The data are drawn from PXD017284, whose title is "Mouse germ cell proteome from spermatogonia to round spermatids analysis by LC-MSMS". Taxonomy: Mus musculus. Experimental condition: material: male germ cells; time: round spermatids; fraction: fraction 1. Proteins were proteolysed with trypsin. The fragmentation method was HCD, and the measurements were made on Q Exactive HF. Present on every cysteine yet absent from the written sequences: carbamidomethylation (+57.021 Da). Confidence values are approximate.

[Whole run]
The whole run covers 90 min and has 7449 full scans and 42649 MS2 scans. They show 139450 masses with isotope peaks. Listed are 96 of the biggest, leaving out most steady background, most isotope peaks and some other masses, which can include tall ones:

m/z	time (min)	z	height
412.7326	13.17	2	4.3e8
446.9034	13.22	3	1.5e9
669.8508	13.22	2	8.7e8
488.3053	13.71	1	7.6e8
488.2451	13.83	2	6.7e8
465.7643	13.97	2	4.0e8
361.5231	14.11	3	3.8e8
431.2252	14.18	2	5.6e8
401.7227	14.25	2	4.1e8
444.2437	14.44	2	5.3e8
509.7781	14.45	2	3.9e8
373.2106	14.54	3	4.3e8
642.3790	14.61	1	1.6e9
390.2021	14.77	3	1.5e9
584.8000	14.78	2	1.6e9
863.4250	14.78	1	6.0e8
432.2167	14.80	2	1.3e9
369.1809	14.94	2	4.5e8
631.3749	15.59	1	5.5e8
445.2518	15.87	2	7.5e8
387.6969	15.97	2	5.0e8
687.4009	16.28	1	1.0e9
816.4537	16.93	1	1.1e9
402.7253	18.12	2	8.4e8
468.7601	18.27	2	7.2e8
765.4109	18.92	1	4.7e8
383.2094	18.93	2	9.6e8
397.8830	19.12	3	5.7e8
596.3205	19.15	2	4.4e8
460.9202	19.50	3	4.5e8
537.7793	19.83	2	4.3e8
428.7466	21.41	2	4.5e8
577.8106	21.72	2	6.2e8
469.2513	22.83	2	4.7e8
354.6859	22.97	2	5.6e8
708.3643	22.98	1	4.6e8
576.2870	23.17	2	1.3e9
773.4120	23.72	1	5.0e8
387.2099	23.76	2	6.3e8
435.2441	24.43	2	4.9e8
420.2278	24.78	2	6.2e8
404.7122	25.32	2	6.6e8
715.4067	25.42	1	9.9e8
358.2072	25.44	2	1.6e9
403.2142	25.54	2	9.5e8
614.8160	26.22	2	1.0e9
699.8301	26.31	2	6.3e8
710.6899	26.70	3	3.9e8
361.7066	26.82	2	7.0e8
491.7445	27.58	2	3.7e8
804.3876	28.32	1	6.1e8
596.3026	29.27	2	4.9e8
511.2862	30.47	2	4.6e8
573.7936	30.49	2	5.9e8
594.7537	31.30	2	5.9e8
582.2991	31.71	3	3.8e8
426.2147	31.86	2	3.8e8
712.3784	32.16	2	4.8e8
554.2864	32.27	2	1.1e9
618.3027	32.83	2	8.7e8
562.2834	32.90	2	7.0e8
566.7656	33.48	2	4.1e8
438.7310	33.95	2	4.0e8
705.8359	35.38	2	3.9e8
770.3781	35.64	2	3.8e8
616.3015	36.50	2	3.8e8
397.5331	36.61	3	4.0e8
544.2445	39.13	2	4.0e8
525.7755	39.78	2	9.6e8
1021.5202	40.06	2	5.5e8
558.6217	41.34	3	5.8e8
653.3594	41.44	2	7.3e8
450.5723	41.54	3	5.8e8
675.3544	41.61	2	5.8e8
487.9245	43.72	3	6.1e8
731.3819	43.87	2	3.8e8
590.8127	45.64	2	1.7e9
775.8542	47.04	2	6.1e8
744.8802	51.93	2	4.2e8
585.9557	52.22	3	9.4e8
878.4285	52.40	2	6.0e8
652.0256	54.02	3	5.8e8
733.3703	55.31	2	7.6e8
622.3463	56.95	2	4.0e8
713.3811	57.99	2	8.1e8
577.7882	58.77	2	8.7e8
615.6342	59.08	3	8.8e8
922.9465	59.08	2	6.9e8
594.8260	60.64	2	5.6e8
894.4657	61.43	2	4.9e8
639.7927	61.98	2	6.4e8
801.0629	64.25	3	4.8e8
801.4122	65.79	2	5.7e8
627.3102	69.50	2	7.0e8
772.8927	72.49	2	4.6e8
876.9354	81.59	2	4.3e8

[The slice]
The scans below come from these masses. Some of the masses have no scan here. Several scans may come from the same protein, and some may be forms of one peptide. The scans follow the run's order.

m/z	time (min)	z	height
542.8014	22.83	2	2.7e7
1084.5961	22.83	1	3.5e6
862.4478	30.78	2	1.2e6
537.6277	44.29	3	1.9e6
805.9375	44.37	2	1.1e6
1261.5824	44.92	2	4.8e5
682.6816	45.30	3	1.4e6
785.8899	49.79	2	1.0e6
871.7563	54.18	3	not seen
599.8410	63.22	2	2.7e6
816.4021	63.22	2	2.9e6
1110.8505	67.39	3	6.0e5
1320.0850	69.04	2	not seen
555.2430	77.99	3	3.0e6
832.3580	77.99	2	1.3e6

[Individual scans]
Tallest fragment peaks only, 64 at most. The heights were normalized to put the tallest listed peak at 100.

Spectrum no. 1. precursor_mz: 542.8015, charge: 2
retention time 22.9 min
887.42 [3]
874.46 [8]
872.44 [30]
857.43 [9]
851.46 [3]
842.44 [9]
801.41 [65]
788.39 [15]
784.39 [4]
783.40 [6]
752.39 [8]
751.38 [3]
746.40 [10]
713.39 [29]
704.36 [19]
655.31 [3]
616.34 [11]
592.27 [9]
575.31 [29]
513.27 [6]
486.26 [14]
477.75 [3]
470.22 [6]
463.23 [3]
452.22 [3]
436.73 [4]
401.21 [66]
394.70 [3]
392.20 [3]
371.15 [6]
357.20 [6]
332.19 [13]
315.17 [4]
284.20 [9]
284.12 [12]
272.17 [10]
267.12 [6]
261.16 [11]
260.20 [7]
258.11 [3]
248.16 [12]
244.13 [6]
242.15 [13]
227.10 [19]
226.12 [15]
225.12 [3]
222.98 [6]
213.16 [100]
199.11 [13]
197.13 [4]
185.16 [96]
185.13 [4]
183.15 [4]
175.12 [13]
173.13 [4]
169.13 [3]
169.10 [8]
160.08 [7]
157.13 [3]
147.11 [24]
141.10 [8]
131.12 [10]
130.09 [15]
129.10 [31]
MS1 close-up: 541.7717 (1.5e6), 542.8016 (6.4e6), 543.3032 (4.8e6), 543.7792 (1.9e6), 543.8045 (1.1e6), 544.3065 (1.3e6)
Peptide: VLAPEGSVANK
Probability correct: 0.99
Protein: Ras GTPase-activating protein-binding protein 1 (G3bp1, P97855)
Fragment ions: b2 (213.16); a2 (185.16); y8^2 (401.21); y8 (801.41); y1-H2O (129.10); y9 (872.44); y6 (575.31); y1 (147.11); y7 (704.36); int PE (227.10); y1-NH3 (130.09); int PE-CO (199.11); y3 (332.19); int PEG (284.12); y2 (261.16); b3 (284.20); int AP-CO (141.10); int AP (169.10); y2-NH3 (244.13); int PEGS (371.15); int PEGSV (470.22); y8-H2O (783.40); y3-NH3 (315.17); y8-NH3 (784.39); int LA (185.13); y9^2 (436.73); int LA-CO (157.13); y8-H2O^2 (392.20)

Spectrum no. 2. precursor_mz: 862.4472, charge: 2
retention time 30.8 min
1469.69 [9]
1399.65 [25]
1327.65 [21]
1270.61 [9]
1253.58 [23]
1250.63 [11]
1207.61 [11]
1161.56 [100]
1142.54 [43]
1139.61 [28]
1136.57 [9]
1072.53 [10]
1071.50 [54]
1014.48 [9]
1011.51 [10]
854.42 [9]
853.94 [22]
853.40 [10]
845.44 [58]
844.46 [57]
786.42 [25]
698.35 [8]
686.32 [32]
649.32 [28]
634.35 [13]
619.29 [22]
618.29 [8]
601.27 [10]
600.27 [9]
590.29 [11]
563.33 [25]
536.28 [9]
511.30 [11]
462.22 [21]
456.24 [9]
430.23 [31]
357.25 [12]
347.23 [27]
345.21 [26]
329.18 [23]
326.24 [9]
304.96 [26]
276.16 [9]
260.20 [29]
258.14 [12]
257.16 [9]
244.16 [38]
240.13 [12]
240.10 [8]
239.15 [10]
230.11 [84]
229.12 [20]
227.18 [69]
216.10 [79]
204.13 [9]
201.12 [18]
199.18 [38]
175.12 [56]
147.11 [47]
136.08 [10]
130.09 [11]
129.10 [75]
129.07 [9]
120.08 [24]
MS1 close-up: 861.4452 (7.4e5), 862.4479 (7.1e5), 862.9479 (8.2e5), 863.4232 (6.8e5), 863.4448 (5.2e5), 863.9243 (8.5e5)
Peptide: SQLQQKEEEINHLK
Probability correct: 0.99
Protein: Thyroid hormone receptor interactor 11 (Trip11, E9Q512)
Fragment ions: b2 (216.10); y1-H2O (129.10); y1 (147.11); y2 (260.20); y9 (1139.61); b3 (329.18); precursor-NH3^2 (853.94); b11 (1327.65); y4 (511.30); y10-NH3 (1250.63); y1-NH3 (130.09); y8 (1011.51)

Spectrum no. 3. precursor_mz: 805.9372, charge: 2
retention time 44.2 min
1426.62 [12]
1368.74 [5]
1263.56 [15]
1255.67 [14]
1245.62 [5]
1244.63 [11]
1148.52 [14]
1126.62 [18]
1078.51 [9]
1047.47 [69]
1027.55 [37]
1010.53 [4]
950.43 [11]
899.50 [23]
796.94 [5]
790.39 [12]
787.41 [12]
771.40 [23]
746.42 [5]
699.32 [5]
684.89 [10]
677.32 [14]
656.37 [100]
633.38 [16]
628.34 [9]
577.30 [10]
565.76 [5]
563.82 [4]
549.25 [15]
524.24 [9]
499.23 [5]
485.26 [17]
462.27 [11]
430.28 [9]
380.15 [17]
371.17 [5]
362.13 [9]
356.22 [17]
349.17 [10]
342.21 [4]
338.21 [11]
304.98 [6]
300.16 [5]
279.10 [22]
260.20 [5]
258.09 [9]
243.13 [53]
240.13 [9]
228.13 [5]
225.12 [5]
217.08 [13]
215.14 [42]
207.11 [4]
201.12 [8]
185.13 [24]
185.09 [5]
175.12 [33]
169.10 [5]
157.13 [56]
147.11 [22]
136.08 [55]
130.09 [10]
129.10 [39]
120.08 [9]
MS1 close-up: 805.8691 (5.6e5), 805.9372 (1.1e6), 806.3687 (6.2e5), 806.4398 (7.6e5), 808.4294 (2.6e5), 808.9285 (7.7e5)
Peptide: EIIEVQKDPEALAR
Probability correct: 0.99
Protein: DCC-interacting protein 13-beta (Appl2, Q8K3G9)
Fragment ions: y6 (656.37); b2 (243.13); a2 (215.14); y9 (1027.55); y1 (175.12); y7 (771.40); y8 (899.50); y10 (1126.62); b3 (356.22); b4 (485.26); y11 (1255.67); b3-H2O (338.21); y12^2 (684.89); y4 (430.28); y11^2 (628.34); int VQ (228.13); precursor-H2O^2 (796.94); y12 (1368.74); b2-H2O (225.12); y9-NH3 (1010.53); y10^2 (563.82)
Apparently also in the isolation window: AIYDTPCIQAESDK, 2+, precursor 805.87. Ions: y1 (147.11); b2 (185.13); y3 (349.17); y5 (549.25); y7 (790.39); y8 (950.43); y9 (1047.47); y10 (1148.52); y11 (1263.56); y12 (1426.62)

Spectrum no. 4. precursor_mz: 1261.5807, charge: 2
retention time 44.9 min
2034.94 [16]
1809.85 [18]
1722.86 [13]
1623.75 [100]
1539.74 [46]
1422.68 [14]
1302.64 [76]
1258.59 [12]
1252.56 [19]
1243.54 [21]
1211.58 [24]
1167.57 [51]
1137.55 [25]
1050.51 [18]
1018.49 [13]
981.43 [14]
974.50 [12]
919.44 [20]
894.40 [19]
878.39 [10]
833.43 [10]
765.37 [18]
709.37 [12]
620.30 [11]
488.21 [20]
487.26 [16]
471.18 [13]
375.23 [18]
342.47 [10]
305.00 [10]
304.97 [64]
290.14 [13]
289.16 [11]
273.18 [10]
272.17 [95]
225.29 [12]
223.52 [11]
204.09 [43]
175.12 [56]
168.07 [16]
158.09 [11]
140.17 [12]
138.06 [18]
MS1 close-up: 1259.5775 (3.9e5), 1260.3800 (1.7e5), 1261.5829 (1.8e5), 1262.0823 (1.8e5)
Peptide: SANQSPQSVGGSGIDSGVESTSDSLR
Probability correct: 0.90
Protein: Phosphatidate phosphatase LPIN1 (Lpin1, Q91ZP3)
Fragment ions: y17 (1623.75); y1 (175.12); y11 (1137.55); b5 (488.21); y8 (894.40); y12 (1252.56); y3 (375.23); y10 (1050.51); y7 (765.37); y19 (1809.85); y21 (2034.94); y14 (1422.68); b5-NH3 (471.18); y1-NH3 (158.09)

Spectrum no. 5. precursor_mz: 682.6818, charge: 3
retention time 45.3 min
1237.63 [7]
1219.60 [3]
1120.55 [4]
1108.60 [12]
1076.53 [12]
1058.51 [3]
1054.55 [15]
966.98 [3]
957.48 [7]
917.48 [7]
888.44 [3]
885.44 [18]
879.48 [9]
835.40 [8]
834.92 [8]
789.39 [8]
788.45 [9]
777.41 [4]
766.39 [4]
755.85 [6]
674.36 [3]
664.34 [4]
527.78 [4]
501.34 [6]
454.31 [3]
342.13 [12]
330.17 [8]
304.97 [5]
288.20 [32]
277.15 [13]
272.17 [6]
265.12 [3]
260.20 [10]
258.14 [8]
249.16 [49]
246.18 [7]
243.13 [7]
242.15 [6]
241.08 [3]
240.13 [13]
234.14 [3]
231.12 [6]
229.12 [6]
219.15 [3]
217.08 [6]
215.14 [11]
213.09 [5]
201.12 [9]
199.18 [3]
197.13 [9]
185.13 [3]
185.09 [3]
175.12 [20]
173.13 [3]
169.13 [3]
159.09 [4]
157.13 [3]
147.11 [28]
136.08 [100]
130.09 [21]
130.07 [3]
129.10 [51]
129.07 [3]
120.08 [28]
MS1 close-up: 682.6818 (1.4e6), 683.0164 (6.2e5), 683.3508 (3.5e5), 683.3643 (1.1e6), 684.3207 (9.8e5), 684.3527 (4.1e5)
Peptide: LYTDLEEKHEASELQIK
Probability correct: 0.99
Protein: Thyroid hormone receptor interactor 11 (Trip11, E9Q512)
Fragment ions: Imm-Y (136.08); y1-H2O (129.10); a2 (249.16); y1 (147.11); y1-NH3 (130.09); y15^2 (885.44); y9 (1054.55); b2 (277.15); int EK-H2O (240.13); int LE-CO (215.14); y2 (260.20); y7 (788.45); int DL-CO (201.12); int EK (258.14); y14^2 (834.92); int TDL (330.17); y8 (917.48); int LE (243.13); int DL (229.12); int TD (217.08); int LQ (242.15); y4 (501.34); y9^2 (527.78); y13^2 (777.41); int YT (265.12); y16^2 (966.98)

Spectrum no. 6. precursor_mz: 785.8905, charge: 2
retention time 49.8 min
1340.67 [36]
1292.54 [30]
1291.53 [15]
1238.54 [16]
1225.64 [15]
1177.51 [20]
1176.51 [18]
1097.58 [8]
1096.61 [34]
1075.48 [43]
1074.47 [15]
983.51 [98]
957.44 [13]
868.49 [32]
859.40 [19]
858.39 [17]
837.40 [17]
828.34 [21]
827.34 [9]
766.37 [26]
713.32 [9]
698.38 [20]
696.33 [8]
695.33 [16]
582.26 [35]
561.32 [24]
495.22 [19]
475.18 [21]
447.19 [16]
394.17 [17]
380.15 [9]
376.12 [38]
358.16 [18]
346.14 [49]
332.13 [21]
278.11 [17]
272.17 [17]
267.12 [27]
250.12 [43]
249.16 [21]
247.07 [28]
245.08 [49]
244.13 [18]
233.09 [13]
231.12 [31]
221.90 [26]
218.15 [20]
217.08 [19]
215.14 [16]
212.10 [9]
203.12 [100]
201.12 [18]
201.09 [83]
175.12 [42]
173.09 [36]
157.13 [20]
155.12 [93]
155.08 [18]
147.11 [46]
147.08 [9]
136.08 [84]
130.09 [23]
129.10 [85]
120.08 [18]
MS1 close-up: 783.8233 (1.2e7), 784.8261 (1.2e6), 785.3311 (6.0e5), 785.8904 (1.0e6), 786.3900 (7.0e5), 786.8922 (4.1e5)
Peptide: VMDELN[Deamidated]GLHTELAK
Probability correct: 0.99
Protein: DCC-interacting protein 13-beta (Appl2, Q8K3G9)
Fragment ions: a2 (203.12); y9 (983.51); y1-H2O (129.10); b3 (346.14); y1 (147.11); int MDE (376.12); y12 (1340.67); y10 (1096.61); y8 (868.49); b2 (231.12); y5 (561.32); y1-NH3 (130.09); b4 (475.18); y2 (218.15); y6 (698.38); int DEL (358.16); y2-NH3 (201.12); a4 (447.19); y11 (1225.64)

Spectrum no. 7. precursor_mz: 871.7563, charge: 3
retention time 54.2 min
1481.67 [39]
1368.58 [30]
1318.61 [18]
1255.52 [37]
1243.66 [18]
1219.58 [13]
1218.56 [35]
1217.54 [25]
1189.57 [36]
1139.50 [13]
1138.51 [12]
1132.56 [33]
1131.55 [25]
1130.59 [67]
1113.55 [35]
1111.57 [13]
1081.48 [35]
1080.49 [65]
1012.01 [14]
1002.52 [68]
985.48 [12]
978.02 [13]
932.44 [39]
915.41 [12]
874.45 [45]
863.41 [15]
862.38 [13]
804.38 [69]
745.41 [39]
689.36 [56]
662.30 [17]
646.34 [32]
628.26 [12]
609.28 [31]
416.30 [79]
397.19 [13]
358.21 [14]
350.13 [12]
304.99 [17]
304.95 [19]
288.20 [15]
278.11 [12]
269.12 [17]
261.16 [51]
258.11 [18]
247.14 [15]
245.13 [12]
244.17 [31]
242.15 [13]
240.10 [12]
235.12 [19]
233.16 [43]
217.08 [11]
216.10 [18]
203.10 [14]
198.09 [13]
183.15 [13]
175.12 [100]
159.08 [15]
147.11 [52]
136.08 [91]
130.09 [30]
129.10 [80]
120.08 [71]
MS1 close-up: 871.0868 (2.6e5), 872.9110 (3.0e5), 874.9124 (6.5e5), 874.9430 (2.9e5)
Peptide: ASQSSEPHESSQLLQQEVDDLRK at M+2
Probability correct: 0.90
Protein: Thyroid hormone receptor interactor 11 (Trip11, E9Q512)
Fragment ions: y1-H2O (129.10); y3 (416.30); y8 (1002.52); y9 (1130.59); y1 (147.11); y7 (874.45); y6 (745.41); b14 (1481.67); b12 (1255.52); y9-NH3 (1113.55); y21-NH3^2 (1218.56); y5 (646.34); b13 (1368.58); y1-NH3 (130.09); y10 (1243.66); b3-H2O (269.12); b2 (159.08); y8-NH3 (985.48); b12^2 (628.26)

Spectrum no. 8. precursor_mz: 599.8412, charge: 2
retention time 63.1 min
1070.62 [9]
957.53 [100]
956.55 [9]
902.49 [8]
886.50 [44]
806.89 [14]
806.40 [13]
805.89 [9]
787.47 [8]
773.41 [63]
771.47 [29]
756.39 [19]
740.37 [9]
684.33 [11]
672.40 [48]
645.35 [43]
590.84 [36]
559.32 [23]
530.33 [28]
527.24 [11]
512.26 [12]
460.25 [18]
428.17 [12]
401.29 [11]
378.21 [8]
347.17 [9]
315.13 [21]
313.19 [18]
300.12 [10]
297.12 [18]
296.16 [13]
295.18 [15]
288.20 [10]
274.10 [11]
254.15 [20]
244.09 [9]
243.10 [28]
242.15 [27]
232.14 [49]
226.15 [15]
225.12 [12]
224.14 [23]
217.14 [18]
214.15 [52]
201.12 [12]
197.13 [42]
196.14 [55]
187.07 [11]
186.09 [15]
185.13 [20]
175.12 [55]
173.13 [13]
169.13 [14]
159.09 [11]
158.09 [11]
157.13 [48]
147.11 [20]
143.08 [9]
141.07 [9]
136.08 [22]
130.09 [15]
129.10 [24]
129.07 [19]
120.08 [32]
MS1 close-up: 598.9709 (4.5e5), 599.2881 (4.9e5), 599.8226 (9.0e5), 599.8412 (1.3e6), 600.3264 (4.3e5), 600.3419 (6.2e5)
Peptide: QLALQDELLR
Probability correct: 0.99
Protein: Thyroid hormone receptor interactor 11 (Trip11, E9Q512)
Fragment ions: y8 (957.53); y6 (773.41); y1 (175.12); a2 (214.15); int LA-CO (157.13); y7 (886.50); y5 (645.35); precursor-H2O^2 (590.84); y4 (530.33); b2 (242.15); b2-H2O (224.14); int LA (185.13); y6-NH3 (756.39); b3 (313.19); b3-H2O (295.18); b3-NH3 (296.16); b2-NH3 (225.12); y3 (401.29); y1-NH3 (158.09); y2 (288.20); y9 (1070.62); int QD (244.09); y6-H2O^2 (378.21)

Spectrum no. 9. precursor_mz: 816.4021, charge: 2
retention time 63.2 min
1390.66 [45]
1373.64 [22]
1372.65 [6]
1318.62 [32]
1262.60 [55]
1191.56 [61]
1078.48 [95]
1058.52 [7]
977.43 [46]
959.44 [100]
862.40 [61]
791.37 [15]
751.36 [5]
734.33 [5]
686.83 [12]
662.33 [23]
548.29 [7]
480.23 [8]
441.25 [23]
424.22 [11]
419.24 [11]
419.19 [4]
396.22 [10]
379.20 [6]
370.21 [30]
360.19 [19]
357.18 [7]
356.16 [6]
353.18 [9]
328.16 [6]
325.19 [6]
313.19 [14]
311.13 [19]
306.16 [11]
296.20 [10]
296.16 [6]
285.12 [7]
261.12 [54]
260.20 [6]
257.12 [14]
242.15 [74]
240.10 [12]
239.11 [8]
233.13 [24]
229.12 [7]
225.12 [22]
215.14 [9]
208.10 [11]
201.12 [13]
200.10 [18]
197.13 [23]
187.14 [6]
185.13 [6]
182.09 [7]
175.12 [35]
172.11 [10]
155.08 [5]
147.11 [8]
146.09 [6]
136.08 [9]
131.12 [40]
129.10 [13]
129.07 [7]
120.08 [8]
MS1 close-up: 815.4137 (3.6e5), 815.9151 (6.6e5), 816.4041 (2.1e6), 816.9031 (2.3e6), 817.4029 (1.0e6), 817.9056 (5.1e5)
Peptide: LQQALTDAENEIMR
Probability correct: 0.99
Protein: Thyroid hormone receptor interactor 11 (Trip11, E9Q512)
Fragment ions: y9 (1078.48); b2 (242.15); y10 (1191.56); y7 (862.40); y11 (1262.60); y8 (977.43); y12 (1390.66); y1 (175.12); b3 (370.21); b4 (441.25); y5 (662.33); int LT-H2O (197.13); b2-NH3 (225.12); y12-NH3 (1373.64); int QA (200.10); y6 (791.37); int QQ (257.12); int QAL (313.19); y12-H2O^2 (686.83); y2 (306.16); b4-NH3 (424.22); y3 (419.24); int QA-CO (172.11); b3-NH3 (353.18); int LT (215.14); y4 (548.29); int NEI (357.18); y12-H2O (1372.65); int LT-CO (187.14); int AL (185.13); int QQA (328.16)

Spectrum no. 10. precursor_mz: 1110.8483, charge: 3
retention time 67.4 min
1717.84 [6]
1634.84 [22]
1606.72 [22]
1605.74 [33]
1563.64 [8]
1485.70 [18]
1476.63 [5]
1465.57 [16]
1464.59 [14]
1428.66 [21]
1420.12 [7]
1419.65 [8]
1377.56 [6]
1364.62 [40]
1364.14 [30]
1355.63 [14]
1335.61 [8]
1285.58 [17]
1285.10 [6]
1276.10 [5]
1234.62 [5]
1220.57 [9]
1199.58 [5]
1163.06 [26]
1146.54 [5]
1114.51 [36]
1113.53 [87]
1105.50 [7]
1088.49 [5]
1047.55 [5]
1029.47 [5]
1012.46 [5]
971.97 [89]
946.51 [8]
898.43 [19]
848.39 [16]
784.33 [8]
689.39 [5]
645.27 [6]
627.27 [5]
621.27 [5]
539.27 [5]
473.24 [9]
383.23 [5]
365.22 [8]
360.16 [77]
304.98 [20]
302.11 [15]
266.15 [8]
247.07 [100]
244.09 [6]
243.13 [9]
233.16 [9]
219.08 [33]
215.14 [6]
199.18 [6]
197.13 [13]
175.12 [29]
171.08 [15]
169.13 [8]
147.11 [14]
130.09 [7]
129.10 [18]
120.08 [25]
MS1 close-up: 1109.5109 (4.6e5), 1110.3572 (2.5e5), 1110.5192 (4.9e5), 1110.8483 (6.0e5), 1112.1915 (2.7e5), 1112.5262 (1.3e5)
Peptide: DMLLEGTEDVPADFPNSGREENEATHSVLR at M+2
Probability correct: 0.90
Protein: Thyroid hormone receptor interactor 11 (Trip11, E9Q512)
Fragment ions: b2 (247.07); y17^2 (971.97); y20^2 (1113.53); b3 (360.16); a2 (219.08); y25^2 (1364.14); y1 (175.12); y21^2 (1163.06); Imm-F (120.08); y26^2 (1428.66); y16^2 (898.43); y25-NH3^2 (1355.63); int VP (197.13); y22^2 (1220.57); b4 (473.24); int LE (243.13); int VP-CO (169.13); y26-H2O^2 (1419.65); y24^2 (1335.61); y26-NH3^2 (1420.12); y23^2 (1285.10); int EN (244.09); int LE-CO (215.14); y18^2 (1029.47); y23-H2O^2 (1276.10)

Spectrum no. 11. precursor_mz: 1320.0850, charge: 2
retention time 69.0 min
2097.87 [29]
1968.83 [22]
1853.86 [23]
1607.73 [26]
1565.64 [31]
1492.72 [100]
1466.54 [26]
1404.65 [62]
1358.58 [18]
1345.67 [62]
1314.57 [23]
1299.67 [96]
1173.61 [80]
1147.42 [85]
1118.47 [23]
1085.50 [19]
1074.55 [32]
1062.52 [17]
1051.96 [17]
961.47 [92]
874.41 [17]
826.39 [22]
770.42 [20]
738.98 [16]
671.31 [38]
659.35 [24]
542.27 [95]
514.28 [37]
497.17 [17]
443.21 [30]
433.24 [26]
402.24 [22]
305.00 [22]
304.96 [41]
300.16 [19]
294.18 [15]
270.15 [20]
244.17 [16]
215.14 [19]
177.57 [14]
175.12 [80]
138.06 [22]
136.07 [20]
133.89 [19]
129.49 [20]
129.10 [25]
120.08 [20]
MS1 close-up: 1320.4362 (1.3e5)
Peptide: VSAFHEDDMDFGDVISSQQEINR
Probability correct: 0.99
Protein: Thyroid hormone receptor interactor 11 (Trip11, E9Q512)
Fragment ions: y13 (1492.72); b5 (542.27); y8 (961.47); b10 (1147.42); y10 (1173.61); y1 (175.12); y12 (1345.67); b6 (671.31); y9 (1074.55); b14 (1565.64); y18 (2097.87); b13 (1466.54); y5 (659.35); y16 (1853.86); y17 (1968.83); y3 (402.24); Imm-F (120.08)

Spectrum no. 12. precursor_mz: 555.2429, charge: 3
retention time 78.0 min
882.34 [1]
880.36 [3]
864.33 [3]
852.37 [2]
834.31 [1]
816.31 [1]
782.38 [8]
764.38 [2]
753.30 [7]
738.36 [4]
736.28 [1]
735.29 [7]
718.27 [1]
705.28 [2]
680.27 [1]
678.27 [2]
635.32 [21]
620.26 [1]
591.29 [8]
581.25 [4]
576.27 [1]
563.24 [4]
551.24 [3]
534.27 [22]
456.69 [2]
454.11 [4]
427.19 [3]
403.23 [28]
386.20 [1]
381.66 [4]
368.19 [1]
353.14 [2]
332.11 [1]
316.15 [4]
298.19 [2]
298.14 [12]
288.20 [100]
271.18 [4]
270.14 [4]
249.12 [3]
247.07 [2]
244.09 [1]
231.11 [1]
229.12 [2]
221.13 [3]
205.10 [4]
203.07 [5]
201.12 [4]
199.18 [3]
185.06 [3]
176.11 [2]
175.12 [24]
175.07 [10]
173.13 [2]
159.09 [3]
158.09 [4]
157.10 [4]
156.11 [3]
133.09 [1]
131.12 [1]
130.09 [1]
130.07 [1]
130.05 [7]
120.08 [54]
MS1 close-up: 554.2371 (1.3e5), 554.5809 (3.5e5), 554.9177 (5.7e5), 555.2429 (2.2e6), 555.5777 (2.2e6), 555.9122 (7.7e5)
Peptide: DSLLQDGEFTMDLR with an aluminium ion in place of three protons (+23.958 Da); the site is not settled
Probability correct: 0.90
Protein: Profilin-1 (Pfn1, P62962)
Fragment ions: y2 (288.20); Imm-F (120.08); y3 (403.23); y1 (175.12); y4 (534.27); y5 (635.32); b3-H2O (298.14); a2 (175.07); y6 (782.38); b7 (753.30); b7-H2O (735.29); b2 (203.07); y2-NH3 (271.18); int SL (201.12); y1-NH3 (158.09); int QD[Cation:Al]GE (454.11); b3 (316.15); int FT-CO (221.13); b2-H2O (185.06); b8-H2O (864.33); int FT (249.12); b6-H2O (678.27); int SL-CO (173.13); int DL (229.12); y6-H2O (764.38); int MD (247.07); int FT-H2O (231.11); y3-NH3 (386.20); b7-NH3 (736.28); b8 (882.34)

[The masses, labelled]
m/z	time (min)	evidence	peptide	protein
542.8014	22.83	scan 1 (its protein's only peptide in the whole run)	VLAPEGSVANK	G3bp1 (rests on one peptide)
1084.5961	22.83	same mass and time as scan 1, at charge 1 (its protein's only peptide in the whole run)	VLAPEGSVANK	G3bp1 (rests on one peptide)
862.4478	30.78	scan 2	SQLQQKEEEINHLK	Trip11
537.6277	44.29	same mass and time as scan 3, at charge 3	EIIEVQKDPEALAR	Appl2
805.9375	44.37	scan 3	EIIEVQKDPEALAR	Appl2
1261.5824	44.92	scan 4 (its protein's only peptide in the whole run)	SANQSPQSVGGSGIDSGVESTSDSLR	Lpin1 (rests on one peptide)
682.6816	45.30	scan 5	LYTDLEEKHEASELQIK	Trip11
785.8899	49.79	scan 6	VMDELN[Deamidated]GLHTELAK	Appl2
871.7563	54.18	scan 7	ASQSSEPHESSQLLQQEVDDLRK at M+2	Trip11
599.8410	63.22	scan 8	QLALQDELLR	Trip11
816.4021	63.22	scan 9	LQQALTDAENEIMR	Trip11
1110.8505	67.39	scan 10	DMLLEGTEDVPADFPNSGREENEATHSVLR at M+2	Trip11
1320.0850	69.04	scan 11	VSAFHEDDMDFGDVISSQQEINR	Trip11
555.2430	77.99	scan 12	DSLLQDGEFTMDLR + an aluminium ion in place of three protons (+23.958 Da) (site open)	Pfn1
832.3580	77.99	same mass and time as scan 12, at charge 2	DSLLQDGEFTMDLR with an aluminium ion in place of three protons (+23.958 Da); the site is not settled	Pfn1

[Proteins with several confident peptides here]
- Scans 2, 5, 7, 8, 9, 10 and 11: 7 peptides of Thyroid hormone receptor interactor 11 (Trip11, E9Q512). These scans cover residues 36-65, 74-90, 98-111, 114-123, 155-177, 390-403 and 1329-1351 of its 1976 residues.
- Scans 3 and 6: 2 peptides of DCC-interacting protein 13-beta (Appl2, Q8K3G9). These scans cover residues 92-105 and 612-625 of its 662 residues.